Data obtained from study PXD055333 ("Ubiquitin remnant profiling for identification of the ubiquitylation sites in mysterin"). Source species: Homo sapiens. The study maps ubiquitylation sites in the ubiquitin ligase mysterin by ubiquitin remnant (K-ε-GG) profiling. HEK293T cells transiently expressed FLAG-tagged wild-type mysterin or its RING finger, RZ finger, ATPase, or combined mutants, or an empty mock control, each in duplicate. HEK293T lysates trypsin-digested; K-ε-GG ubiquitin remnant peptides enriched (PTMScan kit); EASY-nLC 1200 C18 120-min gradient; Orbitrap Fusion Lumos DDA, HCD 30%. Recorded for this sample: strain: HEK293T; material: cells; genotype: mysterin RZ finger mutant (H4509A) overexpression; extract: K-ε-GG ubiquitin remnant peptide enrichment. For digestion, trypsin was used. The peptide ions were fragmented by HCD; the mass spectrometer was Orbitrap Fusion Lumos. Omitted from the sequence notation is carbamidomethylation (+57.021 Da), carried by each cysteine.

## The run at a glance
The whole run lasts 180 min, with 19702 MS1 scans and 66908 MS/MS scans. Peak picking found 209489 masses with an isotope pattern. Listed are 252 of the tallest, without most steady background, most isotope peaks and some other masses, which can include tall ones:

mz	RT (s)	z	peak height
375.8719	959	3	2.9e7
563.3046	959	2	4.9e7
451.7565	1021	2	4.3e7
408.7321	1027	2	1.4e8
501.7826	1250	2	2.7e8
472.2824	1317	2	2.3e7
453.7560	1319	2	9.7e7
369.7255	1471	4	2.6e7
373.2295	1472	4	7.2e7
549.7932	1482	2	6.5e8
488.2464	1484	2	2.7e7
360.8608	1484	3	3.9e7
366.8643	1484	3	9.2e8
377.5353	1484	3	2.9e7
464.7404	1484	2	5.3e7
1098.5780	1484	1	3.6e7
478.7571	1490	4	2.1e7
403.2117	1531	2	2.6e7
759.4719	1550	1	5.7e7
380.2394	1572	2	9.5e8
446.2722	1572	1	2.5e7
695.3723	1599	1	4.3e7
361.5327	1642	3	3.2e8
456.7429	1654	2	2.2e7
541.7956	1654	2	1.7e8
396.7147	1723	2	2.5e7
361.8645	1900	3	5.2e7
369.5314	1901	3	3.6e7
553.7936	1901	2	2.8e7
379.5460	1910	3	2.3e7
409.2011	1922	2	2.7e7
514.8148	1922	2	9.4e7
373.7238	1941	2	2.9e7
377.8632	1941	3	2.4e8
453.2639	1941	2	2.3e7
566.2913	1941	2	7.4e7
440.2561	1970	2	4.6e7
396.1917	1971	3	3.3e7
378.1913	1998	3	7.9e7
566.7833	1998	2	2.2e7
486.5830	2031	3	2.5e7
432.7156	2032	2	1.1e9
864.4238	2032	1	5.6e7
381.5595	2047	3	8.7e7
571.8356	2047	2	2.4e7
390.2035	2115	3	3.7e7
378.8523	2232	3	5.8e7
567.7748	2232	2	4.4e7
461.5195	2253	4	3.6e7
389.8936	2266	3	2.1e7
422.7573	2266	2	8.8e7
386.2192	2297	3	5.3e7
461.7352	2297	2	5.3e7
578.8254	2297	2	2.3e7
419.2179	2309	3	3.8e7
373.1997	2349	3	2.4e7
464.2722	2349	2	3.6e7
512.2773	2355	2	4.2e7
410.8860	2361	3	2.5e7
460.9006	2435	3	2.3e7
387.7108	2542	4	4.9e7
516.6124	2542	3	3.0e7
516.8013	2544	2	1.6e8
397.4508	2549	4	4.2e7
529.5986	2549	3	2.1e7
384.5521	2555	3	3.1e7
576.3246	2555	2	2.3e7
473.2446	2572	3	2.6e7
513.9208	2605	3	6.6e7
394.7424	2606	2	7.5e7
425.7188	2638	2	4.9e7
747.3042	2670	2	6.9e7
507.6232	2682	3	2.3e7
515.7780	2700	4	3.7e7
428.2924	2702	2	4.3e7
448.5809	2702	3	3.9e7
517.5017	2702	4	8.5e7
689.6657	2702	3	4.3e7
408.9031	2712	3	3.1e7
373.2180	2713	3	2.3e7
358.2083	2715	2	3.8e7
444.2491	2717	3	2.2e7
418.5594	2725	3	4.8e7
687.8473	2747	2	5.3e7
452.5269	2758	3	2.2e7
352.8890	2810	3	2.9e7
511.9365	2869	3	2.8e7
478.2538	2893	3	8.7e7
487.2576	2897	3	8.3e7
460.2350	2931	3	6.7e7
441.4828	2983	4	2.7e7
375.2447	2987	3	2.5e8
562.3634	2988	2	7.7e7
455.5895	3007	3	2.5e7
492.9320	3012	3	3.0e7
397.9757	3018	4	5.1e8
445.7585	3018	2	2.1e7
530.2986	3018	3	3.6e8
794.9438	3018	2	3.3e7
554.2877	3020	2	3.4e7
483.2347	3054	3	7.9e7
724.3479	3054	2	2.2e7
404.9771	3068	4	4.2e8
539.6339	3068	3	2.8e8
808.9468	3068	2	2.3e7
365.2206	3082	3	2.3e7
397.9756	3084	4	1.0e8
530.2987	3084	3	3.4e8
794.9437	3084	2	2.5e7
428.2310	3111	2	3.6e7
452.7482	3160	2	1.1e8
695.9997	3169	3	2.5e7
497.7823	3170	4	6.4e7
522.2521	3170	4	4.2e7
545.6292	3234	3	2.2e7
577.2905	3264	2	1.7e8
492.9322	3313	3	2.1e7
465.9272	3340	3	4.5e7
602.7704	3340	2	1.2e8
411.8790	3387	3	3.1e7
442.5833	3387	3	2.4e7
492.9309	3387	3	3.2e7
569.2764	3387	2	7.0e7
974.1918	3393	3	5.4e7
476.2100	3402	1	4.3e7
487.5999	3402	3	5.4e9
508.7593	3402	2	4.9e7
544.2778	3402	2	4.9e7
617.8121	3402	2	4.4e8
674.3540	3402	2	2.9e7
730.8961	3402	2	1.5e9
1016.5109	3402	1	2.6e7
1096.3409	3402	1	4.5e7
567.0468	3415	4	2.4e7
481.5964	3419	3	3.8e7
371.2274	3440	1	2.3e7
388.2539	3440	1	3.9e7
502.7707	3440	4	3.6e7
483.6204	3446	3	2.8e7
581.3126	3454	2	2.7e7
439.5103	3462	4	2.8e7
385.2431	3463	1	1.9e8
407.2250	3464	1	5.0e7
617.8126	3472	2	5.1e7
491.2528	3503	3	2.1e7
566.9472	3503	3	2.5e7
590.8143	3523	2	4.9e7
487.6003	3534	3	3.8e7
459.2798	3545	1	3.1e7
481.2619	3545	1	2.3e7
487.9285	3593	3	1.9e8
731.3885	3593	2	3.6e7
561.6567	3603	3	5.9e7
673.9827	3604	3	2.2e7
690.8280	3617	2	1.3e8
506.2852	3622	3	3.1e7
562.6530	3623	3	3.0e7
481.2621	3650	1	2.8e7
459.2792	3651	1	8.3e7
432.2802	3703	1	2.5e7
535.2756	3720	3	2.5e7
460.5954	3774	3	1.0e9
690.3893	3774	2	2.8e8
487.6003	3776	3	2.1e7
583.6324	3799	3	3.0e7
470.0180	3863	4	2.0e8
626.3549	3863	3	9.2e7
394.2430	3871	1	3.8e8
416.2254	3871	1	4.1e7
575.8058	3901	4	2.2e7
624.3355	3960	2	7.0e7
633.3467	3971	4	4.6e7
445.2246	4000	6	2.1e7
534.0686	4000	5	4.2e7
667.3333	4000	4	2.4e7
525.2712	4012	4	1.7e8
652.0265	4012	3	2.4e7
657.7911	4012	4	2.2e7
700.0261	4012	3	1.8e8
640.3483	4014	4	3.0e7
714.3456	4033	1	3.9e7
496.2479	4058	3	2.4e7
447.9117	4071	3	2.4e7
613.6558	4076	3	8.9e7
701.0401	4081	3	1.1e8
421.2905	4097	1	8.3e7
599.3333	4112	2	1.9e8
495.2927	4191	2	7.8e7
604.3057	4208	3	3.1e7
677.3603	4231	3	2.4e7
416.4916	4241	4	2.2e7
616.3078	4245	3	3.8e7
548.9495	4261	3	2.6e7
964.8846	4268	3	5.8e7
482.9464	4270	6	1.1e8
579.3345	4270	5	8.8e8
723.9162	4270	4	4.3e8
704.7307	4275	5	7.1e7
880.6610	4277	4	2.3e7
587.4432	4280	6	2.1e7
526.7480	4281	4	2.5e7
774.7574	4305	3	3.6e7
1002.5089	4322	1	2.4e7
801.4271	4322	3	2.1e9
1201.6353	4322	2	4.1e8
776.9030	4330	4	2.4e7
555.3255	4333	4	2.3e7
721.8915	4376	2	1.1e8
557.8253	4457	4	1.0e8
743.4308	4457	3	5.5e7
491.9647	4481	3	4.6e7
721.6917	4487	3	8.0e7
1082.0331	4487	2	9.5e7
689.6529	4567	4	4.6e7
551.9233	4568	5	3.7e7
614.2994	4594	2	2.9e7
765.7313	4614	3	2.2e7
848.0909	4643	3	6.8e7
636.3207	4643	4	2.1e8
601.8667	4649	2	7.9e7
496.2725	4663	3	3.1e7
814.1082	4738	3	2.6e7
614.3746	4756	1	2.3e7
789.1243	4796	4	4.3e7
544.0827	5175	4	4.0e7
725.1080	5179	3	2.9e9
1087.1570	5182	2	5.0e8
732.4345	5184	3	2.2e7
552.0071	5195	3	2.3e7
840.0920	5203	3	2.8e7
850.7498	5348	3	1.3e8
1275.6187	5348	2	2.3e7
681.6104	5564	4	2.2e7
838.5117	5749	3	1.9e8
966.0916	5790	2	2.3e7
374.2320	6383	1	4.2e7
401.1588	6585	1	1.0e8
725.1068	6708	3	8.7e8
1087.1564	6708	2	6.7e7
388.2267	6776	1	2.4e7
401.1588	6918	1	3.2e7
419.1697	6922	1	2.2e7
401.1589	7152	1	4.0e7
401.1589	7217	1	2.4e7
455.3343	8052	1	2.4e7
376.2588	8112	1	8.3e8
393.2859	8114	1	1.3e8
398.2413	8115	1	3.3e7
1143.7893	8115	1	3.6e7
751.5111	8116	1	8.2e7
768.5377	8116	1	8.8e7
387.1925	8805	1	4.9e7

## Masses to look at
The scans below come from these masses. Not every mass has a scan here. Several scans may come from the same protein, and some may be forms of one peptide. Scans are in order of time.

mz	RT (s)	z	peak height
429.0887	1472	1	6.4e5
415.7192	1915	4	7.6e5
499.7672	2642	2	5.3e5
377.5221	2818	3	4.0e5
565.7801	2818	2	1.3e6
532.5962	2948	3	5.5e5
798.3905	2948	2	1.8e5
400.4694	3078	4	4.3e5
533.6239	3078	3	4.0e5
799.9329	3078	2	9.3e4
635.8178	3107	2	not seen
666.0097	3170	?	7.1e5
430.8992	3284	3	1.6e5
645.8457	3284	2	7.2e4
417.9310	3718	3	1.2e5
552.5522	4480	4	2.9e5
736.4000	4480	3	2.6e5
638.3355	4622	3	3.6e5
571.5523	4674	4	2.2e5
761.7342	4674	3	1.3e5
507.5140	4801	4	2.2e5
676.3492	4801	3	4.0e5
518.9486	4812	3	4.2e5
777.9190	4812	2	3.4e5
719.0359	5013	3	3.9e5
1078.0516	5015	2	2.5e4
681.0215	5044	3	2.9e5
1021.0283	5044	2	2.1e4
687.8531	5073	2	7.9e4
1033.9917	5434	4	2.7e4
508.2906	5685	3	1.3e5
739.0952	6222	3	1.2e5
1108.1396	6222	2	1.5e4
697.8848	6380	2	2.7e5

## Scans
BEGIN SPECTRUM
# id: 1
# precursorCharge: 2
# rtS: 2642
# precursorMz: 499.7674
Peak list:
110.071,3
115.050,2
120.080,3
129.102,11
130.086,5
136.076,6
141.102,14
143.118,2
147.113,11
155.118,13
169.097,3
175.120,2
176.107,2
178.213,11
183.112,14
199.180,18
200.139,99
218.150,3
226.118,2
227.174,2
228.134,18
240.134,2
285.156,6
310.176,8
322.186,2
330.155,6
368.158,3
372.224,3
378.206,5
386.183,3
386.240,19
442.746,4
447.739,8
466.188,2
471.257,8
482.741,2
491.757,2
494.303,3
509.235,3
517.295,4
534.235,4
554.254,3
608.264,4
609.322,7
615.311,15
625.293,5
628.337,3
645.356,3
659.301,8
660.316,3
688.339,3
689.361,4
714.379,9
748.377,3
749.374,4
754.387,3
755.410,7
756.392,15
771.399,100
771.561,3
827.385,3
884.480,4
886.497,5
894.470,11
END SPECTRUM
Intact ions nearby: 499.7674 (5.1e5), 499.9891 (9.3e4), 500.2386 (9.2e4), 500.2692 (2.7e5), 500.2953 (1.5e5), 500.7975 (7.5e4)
Annotated peaks: {"129.102": "y1-H2O", "130.086": "y1-NH3", "141.102": "PA-CO internal", "147.113": "y1", "169.097": "PA internal", "200.139": "a2", "218.150": "y2", "228.134": "b2", "240.134": "PAA internal", "285.156": "b3", "386.240": "y4", "442.746": "y9 2+", "615.311": "y6", "714.379": "y7", "771.399": "y8", "884.480": "y9"}
Peptide call: NIGVDNPAAK (very strong)

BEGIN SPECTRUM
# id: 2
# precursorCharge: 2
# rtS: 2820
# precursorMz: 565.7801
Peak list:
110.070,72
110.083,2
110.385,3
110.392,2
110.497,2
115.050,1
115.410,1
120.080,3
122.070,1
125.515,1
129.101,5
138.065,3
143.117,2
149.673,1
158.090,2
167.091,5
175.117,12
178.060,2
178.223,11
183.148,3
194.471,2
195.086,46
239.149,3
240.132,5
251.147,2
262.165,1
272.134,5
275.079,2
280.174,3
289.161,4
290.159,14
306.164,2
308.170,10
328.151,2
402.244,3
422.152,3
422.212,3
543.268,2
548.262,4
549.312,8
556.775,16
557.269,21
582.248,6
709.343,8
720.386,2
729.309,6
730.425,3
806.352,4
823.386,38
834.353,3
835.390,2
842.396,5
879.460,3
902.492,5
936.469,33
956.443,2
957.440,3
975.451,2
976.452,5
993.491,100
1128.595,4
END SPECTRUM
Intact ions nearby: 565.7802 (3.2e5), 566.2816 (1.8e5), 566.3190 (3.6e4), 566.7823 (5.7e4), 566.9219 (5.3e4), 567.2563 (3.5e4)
Annotated peaks: {"110.070": "Imm-H", "120.080": "Imm-F", "158.090": "y1-NH3", "167.091": "a2", "175.117": "y1", "195.086": "b2", "272.134": "y2-NH3", "275.079": "NC internal", "280.174": "a3", "289.161": "y2", "290.159": "b3-H2O", "308.170": "b3", "402.244": "y3", "422.212": "b4", "549.312": "y4", "556.775": "prec-H2O 2+", "557.269": "prec-NH3 2+", "582.248": "b5", "709.343": "y5", "729.309": "b6", "806.352": "y6-NH3", "823.386": "y6", "842.396": "b7", "936.469": "y7", "956.443": "b8", "993.491": "y8"}
Peptide call: HGINCFINR (very strong)

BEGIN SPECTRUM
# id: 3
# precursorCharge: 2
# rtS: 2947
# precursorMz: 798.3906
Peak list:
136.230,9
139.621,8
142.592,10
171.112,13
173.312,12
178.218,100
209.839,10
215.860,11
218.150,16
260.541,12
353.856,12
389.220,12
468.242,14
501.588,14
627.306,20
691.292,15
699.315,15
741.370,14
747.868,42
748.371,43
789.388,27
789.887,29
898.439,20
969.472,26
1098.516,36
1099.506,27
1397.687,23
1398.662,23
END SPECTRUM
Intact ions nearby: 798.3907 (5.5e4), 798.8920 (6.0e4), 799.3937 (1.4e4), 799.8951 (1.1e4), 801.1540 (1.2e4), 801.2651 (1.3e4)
Annotated peaks: {"171.112": "a2", "218.150": "y2", "468.242": "y4", "627.306": "b5", "747.868": "y13 2+", "748.371": "y13 2+ M+1", "789.388": "prec-H2O 2+", "789.887": "prec-NH3 2+", "898.439": "y8", "969.472": "y9", "1098.516": "y10", "1397.687": "y12"}
Peptide call: TPGK(+114.04)EAVAMESYAK (very strong)

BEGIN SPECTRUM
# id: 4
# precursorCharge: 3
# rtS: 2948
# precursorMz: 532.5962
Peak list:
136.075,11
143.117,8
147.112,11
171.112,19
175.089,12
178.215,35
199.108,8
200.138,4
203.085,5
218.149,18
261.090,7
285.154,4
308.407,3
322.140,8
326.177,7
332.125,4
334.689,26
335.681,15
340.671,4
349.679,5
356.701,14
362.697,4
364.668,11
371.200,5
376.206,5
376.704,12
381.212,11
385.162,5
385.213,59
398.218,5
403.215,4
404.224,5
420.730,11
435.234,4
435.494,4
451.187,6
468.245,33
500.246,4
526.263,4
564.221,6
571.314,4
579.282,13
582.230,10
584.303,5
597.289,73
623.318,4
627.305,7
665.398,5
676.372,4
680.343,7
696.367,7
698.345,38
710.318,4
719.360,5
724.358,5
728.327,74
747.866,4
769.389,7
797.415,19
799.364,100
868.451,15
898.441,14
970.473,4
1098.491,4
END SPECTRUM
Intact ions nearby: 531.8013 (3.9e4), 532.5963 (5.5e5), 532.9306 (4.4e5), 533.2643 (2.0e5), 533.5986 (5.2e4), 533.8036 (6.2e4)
Same neutral mass as scan 3, in a different charge state and at about the same time. Recurring here: scan 3's b5, y2, y4, y8 and y13 2+.
Annotated peaks: {"136.075": "Imm-Y", "147.112": "y1", "171.112": "a2", "175.089": "AM-CO internal", "199.108": "b2", "200.138": "y2-H2O", "203.085": "AM internal", "218.149": "y2", "261.090": "ME internal", "322.140": "SYA internal", "332.125": "AME internal", "340.671": "b6-H2O 2+", "349.679": "b6 2+", "364.668": "y6 2+", "381.212": "y3", "468.245": "y4", "500.246": "b9 2+", "526.263": "PGK(+114.04)E internal", "579.282": "y5-H2O", "597.289": "y5", "627.305": "b5", "680.343": "b6-H2O", "696.367": "PGK(+114.04)EAV internal", "698.345": "b6", "710.318": "y6-H2O", "728.327": "y6", "747.866": "y13 2+", "797.415": "b7", "799.364": "y7", "868.451": "b8", "898.441": "y8"}
Peptide call: TPGK(+114.04)EAVAMESYAK (very strong)

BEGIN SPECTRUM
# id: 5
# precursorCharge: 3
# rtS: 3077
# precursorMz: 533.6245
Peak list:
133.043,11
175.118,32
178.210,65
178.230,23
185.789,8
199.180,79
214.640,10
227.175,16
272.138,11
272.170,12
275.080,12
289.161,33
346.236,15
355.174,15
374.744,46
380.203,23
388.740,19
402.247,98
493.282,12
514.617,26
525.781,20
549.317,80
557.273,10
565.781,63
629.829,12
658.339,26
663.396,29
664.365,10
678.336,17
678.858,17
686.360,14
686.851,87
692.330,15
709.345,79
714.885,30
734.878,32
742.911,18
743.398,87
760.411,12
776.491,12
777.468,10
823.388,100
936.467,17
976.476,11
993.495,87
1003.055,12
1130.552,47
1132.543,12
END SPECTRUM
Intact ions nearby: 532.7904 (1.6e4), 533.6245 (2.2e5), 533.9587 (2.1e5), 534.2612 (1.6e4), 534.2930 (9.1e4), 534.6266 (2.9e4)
Against scan 2, the neutral mass is about 468.31 Da heavier. Shared peaks include scan 2's y1, y2, y3, y4, y5, y6, y7 and y8. Shifted by that mass: scan 2's b2 to 663.396 (b5 here), b3 to 776.491 (b6 here).
Annotated peaks: {"133.043": "Imm-C(cam)", "175.118": "y1", "199.180": "a2", "227.175": "b2", "272.138": "y2-NH3", "275.080": "NC internal", "289.161": "y2", "355.174": "y5 2+", "380.203": "K(+114.04)H internal", "388.740": "b6 2+", "402.247": "y3", "525.781": "b8 2+", "549.317": "y4", "557.273": "y9-NH3 2+", "565.781": "y9 2+", "663.396": "b5", "678.336": "y10-NH3 2+", "686.851": "y10 2+", "692.330": "y5-NH3", "709.345": "y5", "734.878": "y11-NH3 2+", "743.398": "y11 2+", "776.491": "b6", "823.388": "y6", "936.467": "y7", "976.476": "y8-NH3", "993.495": "y8", "1130.552": "y9"}
Peptide call: ILK(+114.04)HGINCFINR (very strong)

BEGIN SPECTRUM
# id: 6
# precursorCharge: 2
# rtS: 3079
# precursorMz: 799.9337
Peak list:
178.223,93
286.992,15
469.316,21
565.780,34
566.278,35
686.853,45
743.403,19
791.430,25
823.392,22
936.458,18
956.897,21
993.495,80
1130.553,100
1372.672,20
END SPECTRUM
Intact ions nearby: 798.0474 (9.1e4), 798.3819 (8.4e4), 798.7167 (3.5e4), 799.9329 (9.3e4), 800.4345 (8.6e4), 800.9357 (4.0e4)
Same neutral mass as scan 5, in a different charge state and at about the same time. Recurring here: that scan's y6, y7, y8, y9, y9 2+, y10 2+ and y11 2+.
Annotated peaks: {"469.316": "b3", "565.780": "y9 2+", "566.278": "y9 2+ M+1", "686.853": "y10 2+", "743.403": "y11 2+", "791.430": "prec-NH3 2+", "823.392": "y6", "936.458": "y7", "993.495": "y8", "1130.553": "y9", "1372.672": "y10"}
Peptide call: ILK(+114.04)HGINCFINR (very strong)

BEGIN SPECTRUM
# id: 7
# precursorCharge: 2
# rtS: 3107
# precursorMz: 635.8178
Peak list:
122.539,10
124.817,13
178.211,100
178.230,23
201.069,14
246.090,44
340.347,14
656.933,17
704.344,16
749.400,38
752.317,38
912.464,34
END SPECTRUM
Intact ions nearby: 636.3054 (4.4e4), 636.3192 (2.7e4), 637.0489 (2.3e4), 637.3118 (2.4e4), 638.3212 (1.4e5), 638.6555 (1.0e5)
Annotated peaks: {"246.090": "b2", "704.344": "b6-H2O", "749.400": "y5", "912.464": "y6"}
Peptide call: MNLYSLCK(+114.04)K (moderate); alternatively MNLYSLCKK(+114.04) (very weak)

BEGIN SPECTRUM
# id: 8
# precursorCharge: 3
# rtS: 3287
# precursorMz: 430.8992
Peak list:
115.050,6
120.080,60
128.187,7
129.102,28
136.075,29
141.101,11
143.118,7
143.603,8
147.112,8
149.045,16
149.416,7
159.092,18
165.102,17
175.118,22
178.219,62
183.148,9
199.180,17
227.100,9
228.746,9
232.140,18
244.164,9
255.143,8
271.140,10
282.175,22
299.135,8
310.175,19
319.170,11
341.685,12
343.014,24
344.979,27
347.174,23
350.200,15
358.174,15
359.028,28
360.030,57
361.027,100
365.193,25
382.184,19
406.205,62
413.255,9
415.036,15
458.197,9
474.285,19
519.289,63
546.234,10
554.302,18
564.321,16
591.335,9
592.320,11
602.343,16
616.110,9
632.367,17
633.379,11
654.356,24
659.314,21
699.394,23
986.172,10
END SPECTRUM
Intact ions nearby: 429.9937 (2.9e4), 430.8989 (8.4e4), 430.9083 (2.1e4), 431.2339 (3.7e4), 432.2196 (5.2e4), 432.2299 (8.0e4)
Annotated peaks: {"175.118": "y1", "232.140": "y2", "319.170": "y3", "406.205": "y4", "519.289": "y5", "546.234": "b4", "632.367": "y6", "659.314": "b5"}
Peptide call: GMDK(+114.04)ILLSSGR (very strong)

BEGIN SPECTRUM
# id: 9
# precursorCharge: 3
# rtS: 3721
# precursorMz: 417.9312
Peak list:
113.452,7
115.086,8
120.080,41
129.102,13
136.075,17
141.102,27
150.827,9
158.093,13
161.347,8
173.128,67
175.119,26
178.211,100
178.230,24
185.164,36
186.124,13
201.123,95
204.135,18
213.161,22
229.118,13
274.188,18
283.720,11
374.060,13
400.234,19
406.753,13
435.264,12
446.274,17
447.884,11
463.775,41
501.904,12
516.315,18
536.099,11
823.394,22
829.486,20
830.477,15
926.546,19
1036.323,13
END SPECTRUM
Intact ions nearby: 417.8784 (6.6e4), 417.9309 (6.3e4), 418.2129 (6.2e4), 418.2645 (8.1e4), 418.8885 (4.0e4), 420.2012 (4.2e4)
Annotated peaks: {"158.093": "y1-NH3", "175.119": "y1", "185.164": "a2", "213.161": "b2", "274.188": "y2", "463.775": "y7 2+", "516.315": "y4", "829.486": "y6", "926.546": "y7"}
Peptide call: VLLPAK(+114.04)LEVR (very strong)

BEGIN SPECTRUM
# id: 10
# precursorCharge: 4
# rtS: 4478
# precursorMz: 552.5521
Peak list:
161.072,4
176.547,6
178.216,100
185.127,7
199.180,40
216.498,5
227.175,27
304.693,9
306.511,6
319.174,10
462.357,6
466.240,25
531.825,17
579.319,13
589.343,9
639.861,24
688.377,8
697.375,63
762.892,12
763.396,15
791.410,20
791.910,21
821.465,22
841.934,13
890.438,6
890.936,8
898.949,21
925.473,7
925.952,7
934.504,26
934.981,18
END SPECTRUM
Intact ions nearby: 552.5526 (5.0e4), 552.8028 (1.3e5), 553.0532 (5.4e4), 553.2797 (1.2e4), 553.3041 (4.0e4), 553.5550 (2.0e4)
Annotated peaks: {"185.127": "IA internal", "199.180": "a2", "227.175": "b2", "319.174": "y3", "466.240": "y4", "531.825": "y8 2+", "579.319": "y5", "589.343": "y9 2+", "639.861": "y10 2+", "688.377": "y11-H2O 2+", "697.375": "y11 2+", "762.892": "y12 2+", "763.396": "y12 2+ M+1", "791.410": "y13 2+", "791.910": "y13 2+ M+1", "821.465": "y6", "841.934": "y14 2+", "890.438": "y15-NH3 2+", "890.936": "y15-NH3 2+ M+1", "898.949": "y15 2+", "925.473": "y16-H2O 2+", "925.952": "y16-NH3 2+"}
Peptide call: ILIANTGMDTDKIK(+114.04)IFGSR (strong); alternatively ILIANTGMDTDK(+114.04)IKIFGSR (very weak)

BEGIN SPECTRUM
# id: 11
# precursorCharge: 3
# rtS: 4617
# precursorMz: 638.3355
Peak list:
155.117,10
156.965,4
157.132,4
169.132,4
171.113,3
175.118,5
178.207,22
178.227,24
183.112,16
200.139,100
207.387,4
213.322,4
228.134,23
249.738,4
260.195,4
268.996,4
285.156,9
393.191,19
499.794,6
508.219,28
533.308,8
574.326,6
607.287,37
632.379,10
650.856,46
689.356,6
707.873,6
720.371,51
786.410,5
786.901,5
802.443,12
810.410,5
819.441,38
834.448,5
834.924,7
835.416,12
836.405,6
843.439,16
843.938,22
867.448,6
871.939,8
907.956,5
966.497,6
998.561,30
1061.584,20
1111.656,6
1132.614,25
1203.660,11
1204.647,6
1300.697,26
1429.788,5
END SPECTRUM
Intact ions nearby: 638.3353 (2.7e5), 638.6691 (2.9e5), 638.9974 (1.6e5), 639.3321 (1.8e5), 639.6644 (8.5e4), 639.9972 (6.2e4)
Against scan 1, this peptide measures about 914.46 Da heavier. Recurring here: scan 1's b2 and b3. Moved by the same mass: that scan's y1 to 1061.584 (y8 here), y2 to 1132.614 (y9 here), y4 to 1300.697 (y11 here).
Annotated peaks: {"171.113": "IG internal", "175.118": "y1", "200.139": "a2", "228.134": "b2", "285.156": "b3", "393.191": "y3", "508.219": "y4", "607.287": "y5", "650.856": "y11 2+", "707.873": "y12 2+", "720.371": "y6", "819.441": "y7", "834.924": "y15-NH3 2+", "843.439": "y15 2+", "843.938": "y15 2+ M+1", "1061.584": "y8", "1132.614": "y9", "1203.660": "y10", "1300.697": "y11"}
Peptide call: NIGVDNPAAK(+114.04)VLVDMSR (very strong)

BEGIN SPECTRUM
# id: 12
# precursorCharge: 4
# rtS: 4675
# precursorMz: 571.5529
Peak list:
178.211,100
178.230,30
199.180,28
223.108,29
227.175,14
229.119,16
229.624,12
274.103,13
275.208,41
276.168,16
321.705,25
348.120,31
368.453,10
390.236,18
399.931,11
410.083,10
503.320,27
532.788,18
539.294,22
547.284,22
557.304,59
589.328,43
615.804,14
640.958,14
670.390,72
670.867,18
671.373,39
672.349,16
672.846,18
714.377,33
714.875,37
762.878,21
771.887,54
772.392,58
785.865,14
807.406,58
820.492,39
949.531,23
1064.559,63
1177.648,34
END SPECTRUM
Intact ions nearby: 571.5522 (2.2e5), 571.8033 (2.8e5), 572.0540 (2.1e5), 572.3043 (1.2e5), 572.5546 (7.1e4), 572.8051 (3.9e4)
Annotated peaks: {"199.180": "LL-CO internal", "227.175": "LL internal", "229.119": "LD internal", "274.103": "ADS internal", "275.208": "y2", "390.236": "y3", "503.320": "y4", "532.788": "y9 2+", "539.294": "b5-H2O", "557.304": "b5", "589.328": "y10 2+", "670.390": "b6", "670.867": "y11 2+", "714.377": "y12 2+", "714.875": "y12 2+ M+1", "762.878": "y13-H2O 2+", "771.887": "y13 2+", "772.392": "y13 2+ M+1", "807.406": "y14 2+", "820.492": "y7", "949.531": "y8", "1064.559": "y9", "1177.648": "y10"}
Peptide call: K(+114.04)LGGSLADSYLDEGFLLDKK (very strong)

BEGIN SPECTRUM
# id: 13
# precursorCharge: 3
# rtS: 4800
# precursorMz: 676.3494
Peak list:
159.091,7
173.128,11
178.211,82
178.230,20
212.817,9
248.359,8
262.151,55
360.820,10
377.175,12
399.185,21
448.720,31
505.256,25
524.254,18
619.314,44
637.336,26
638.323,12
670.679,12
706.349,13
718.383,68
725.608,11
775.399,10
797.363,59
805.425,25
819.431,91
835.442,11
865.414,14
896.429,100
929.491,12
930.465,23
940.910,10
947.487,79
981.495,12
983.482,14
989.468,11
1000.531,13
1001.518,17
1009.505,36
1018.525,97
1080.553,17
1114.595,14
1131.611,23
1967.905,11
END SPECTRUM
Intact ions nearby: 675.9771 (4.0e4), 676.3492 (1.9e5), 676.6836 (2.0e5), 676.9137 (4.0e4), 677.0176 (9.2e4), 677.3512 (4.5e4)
Annotated peaks: {"173.128": "a2", "262.151": "y2", "377.175": "y3", "399.185": "b7 2+", "448.720": "b8 2+", "505.256": "b9 2+", "524.254": "b5", "619.314": "y4", "637.336": "b6", "670.679": "prec-NH3 3+", "718.383": "y5", "797.363": "b7", "819.431": "y6", "896.429": "b8", "929.491": "y7-H2O", "930.465": "y7-NH3", "947.487": "y7", "1000.531": "y8-H2O", "1001.518": "y8-NH3", "1009.505": "b9", "1018.525": "y8", "1080.553": "b10", "1114.595": "y9-NH3", "1131.611": "y9"}
Peptide call: SLHDALCVLAQTVK(+114.04)DSR (very strong)

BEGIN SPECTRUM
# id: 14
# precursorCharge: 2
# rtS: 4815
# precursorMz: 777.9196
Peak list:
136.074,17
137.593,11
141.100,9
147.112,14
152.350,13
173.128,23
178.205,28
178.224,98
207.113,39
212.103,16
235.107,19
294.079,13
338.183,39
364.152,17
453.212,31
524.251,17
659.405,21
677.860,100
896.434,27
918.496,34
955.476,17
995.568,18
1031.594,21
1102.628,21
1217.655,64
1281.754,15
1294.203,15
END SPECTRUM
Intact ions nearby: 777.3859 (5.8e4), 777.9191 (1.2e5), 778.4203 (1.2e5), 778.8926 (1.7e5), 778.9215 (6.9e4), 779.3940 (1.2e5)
Relative to scan 13, the neutral mass is about 472.20 Da lighter. The peaks in common include scan 13's b5 and b8. Moved by the same mass: scan 13's y4 to 147.112 (y1 here), y9 to 659.405 (y6 here).
Annotated peaks: {"147.112": "y1", "173.128": "a2", "338.183": "b3", "453.212": "b4", "524.251": "b5", "659.405": "y6", "677.860": "y12 2+", "896.434": "b8", "918.496": "y8", "1031.594": "y9", "1102.628": "y10", "1217.655": "y11"}
Peptide call: SLHDALCVLAQTVK (very strong)

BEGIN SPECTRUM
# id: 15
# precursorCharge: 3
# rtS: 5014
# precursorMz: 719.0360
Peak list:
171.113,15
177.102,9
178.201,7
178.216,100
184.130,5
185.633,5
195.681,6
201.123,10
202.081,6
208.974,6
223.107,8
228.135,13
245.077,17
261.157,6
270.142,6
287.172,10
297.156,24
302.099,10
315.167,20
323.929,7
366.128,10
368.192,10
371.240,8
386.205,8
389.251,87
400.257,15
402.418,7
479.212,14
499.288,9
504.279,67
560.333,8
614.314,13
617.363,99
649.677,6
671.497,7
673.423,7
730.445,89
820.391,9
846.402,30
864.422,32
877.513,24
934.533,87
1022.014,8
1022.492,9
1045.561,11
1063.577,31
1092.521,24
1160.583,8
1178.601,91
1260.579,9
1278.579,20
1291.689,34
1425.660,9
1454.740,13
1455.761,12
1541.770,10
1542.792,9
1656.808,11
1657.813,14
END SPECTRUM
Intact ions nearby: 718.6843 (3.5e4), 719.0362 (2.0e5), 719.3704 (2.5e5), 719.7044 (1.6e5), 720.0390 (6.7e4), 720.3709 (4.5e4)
Annotated peaks: {"171.113": "b2", "201.123": "SL internal", "202.081": "GGS internal", "228.135": "b3", "245.077": "DE internal", "287.172": "a4", "297.156": "b4-H2O", "302.099": "DEG internal", "315.167": "b4", "366.128": "DSY internal", "371.240": "y2-H2O", "389.251": "y2", "479.212": "DSYL internal", "499.288": "b6", "504.279": "y3", "614.314": "b7", "617.363": "y4", "730.445": "y5", "820.391": "y13-NH3 2+", "846.402": "b9-H2O", "877.513": "y6", "934.533": "y7", "1045.561": "y8-H2O", "1063.577": "y8", "1092.521": "b11", "1160.583": "y9-H2O", "1178.601": "y9", "1260.579": "b13-H2O", "1278.579": "b13", "1291.689": "y10", "1425.660": "b14", "1454.740": "y11", "1541.770": "y12", "1656.808": "y13", "1657.813": "y13 M+1"}
Peptide call: LGGSLADSYLDEGFLLDK(+114.04)K (very strong)

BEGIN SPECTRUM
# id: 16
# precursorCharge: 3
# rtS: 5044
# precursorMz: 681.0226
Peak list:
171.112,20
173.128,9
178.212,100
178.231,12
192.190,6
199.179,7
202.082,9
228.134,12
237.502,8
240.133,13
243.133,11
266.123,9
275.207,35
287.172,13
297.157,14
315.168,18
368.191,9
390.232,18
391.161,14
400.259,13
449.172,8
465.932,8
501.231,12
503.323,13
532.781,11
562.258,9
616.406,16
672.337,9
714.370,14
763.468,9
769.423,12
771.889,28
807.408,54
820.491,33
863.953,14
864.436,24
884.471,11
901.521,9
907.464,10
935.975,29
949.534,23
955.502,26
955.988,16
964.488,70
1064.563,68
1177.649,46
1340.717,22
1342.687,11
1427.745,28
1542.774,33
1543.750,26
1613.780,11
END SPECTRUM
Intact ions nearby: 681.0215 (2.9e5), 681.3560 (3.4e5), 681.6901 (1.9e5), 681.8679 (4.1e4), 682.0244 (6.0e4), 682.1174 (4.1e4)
Relative to scan 15, this peptide measures about 114.04 Da lighter. The peaks in common include scan 15's b2, b3 and b4. Shifted by that mass: that scan's y2 to 275.207, y3 to 390.232, y4 to 503.323, y5 to 616.406, y6 to 763.468.
Annotated peaks: {"171.112": "b2", "202.082": "GGS internal", "228.134": "b3", "275.207": "y2", "287.172": "a4", "297.157": "b4-H2O", "315.168": "b4", "390.232": "y3", "503.323": "y4", "532.781": "y9 2+", "616.406": "y5", "714.370": "y12 2+", "763.468": "y6", "771.889": "y13 2+", "807.408": "y14 2+", "820.491": "y7", "863.953": "y15 2+", "907.464": "y16 2+", "935.975": "y17 2+", "949.534": "y8", "955.988": "y18-NH3 2+", "964.488": "y18 2+", "1064.563": "y9", "1177.649": "y10", "1340.717": "y11", "1427.745": "y12", "1542.774": "y13", "1613.780": "y14"}
Peptide call: LGGSLADSYLDEGFLLDKK (very strong)

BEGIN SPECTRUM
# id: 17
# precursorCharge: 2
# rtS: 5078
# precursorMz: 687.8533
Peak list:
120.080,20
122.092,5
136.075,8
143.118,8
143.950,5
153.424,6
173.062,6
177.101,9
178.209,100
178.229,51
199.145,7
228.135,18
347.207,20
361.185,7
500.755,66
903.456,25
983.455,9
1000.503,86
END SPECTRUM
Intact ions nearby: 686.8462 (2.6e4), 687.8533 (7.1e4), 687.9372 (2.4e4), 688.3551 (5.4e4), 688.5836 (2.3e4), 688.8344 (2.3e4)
Annotated peaks: none
Peptide call: unassigned

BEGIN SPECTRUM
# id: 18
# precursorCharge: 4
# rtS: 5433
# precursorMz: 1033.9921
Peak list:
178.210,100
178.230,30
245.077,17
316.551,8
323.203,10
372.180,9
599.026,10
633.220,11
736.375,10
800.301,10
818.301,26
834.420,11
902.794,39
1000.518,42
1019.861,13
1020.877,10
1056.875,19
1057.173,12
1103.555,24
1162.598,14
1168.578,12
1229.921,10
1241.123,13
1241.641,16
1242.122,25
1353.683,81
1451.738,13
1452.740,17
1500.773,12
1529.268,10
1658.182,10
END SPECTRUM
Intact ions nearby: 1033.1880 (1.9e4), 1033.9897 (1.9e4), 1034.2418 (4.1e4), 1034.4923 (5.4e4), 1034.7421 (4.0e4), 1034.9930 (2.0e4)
Annotated peaks: {"245.077": "DE internal", "633.220": "b5", "800.301": "b7-H2O", "818.301": "b7", "834.420": "y14 2+", "902.794": "y22 3+", "1000.518": "y25 3+", "1103.555": "y18 2+", "1168.578": "y10-H2O", "1241.123": "y20 2+", "1353.683": "y22 2+", "1451.738": "y24 2+"}
Peptide call: (+42.01)-MDEQSQGMQGPPVPQFQPQK(+114.04)ALRPDMGYNTLANFR (weak)

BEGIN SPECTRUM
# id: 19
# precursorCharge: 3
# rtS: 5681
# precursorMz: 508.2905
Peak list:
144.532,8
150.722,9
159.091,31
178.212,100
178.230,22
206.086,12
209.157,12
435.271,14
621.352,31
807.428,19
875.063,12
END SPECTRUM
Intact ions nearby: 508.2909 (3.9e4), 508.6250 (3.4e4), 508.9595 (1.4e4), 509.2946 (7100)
Annotated peaks: {"159.091": "Imm-W", "435.271": "y3", "621.352": "y4", "807.428": "y5"}
Peptide call: KIYPTIWWLFR (strong)

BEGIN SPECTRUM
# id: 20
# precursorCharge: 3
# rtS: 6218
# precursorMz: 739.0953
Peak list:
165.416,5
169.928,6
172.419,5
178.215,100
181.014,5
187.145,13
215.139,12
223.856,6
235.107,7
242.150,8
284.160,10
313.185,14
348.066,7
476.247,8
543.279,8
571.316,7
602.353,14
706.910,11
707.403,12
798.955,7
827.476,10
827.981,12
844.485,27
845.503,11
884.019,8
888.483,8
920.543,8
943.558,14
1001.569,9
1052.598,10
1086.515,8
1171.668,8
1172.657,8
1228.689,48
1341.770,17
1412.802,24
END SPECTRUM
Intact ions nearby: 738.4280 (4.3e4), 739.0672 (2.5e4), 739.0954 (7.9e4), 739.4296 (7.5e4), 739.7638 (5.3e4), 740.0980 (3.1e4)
Annotated peaks: {"187.145": "a2", "215.139": "b2", "235.107": "SF internal", "242.150": "IGA internal", "284.160": "b3-H2O", "313.185": "GAIA internal", "602.353": "y6", "706.910": "y13 2+", "827.476": "y16 2+", "827.981": "y16 2+ M+1", "844.485": "y7", "884.019": "y17 2+", "943.558": "y8", "1171.668": "y10", "1228.689": "y11", "1341.770": "y12", "1412.802": "y13"}
Peptide call: LTSFIGAIAIGDLVK(+114.04)STLGPK (very strong)

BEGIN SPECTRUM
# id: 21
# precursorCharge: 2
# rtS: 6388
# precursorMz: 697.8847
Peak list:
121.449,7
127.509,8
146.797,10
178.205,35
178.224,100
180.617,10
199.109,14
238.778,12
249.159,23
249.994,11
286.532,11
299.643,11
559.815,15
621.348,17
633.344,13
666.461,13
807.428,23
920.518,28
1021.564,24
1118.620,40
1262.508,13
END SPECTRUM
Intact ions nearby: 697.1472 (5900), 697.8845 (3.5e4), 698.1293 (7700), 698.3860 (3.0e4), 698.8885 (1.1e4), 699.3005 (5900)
Annotated peaks: {"249.159": "a2", "559.815": "y8 2+", "621.348": "y4", "807.428": "y5", "920.518": "y6", "1021.564": "y7", "1118.620": "y8"}
Peptide call: IYPTIWWLFR (very strong)

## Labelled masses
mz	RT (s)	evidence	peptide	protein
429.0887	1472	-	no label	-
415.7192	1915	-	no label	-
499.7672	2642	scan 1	NIGVDNPAAK	CCT2
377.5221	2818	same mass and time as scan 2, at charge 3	HGINCFINR	CCT2
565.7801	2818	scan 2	HGINCFINR	CCT2
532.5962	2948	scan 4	TPGK(+114.04)EAVAMESYAK	CCT2
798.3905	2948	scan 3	TPGK(+114.04)EAVAMESYAK	CCT2
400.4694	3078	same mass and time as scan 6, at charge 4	ILK(+114.04)HGINCFINR	CCT2
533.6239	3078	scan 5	ILK(+114.04)HGINCFINR	CCT2
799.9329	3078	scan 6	ILK(+114.04)HGINCFINR	CCT2
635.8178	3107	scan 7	MNLYSLCK(+114.04)K (site uncertain)	NEK7
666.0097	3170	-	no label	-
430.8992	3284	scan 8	GMDK(+114.04)ILLSSGR	CCT2
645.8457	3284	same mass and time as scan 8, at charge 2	GMDK(+114.04)ILLSSGR	CCT2
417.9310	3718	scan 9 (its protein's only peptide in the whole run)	VLLPAK(+114.04)LEVR	MAP3K6 (rests on one peptide)
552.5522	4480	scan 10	ILIANTGMDTDKIK(+114.04)IFGSR (site uncertain)	CCT2
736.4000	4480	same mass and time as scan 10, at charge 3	ILIANTGMDTDKIK(+114.04)IFGSR (site uncertain)	CCT2
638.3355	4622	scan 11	NIGVDNPAAK(+114.04)VLVDMSR	CCT2
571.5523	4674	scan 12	K(+114.04)LGGSLADSYLDEGFLLDKK	CCT2
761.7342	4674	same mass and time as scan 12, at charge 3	K(+114.04)LGGSLADSYLDEGFLLDKK	CCT2
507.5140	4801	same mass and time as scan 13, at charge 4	SLHDALCVLAQTVK(+114.04)DSR	CCT2
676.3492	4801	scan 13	SLHDALCVLAQTVK(+114.04)DSR	CCT2
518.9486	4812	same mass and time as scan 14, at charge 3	SLHDALCVLAQTVK	CCT2
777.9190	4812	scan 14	SLHDALCVLAQTVK	CCT2
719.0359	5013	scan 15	LGGSLADSYLDEGFLLDK(+114.04)K	CCT2
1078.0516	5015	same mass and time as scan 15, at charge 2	LGGSLADSYLDEGFLLDK(+114.04)K	CCT2
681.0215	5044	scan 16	LGGSLADSYLDEGFLLDKK	CCT2
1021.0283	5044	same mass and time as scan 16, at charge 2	LGGSLADSYLDEGFLLDKK	CCT2
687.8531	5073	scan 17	no label	-
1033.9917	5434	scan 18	(+42.01)-MDEQSQGMQGPPVPQFQPQK(+114.04)ALRPDMGYNTLANFR (uncertain)	NEK7, if the peptide is right
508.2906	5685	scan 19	KIYPTIWWLFR	G6PD
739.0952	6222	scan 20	LTSFIGAIAIGDLVK(+114.04)STLGPK	CCT2
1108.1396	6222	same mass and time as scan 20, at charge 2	LTSFIGAIAIGDLVK(+114.04)STLGPK	CCT2
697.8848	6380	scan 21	IYPTIWWLFR	G6PD

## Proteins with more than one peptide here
- Scans 1, 2, 3, 4, 5, 6, 8, 10, 11, 12, 13, 14, 15, 16 and 20: 12 peptides of T-complex protein 1 subunit beta (CCT2, P78371). These scans cover residues 26-57, 73-89, 204-223, 237-255, 282-293, 389-405 and 428-441 of its 535 residues.
- Scans 19 and 21: 2 peptides of Glucose-6-phosphate 1-dehydrogenase (G6PD, P11413). These scans cover residues 47-57 of its 515 residues.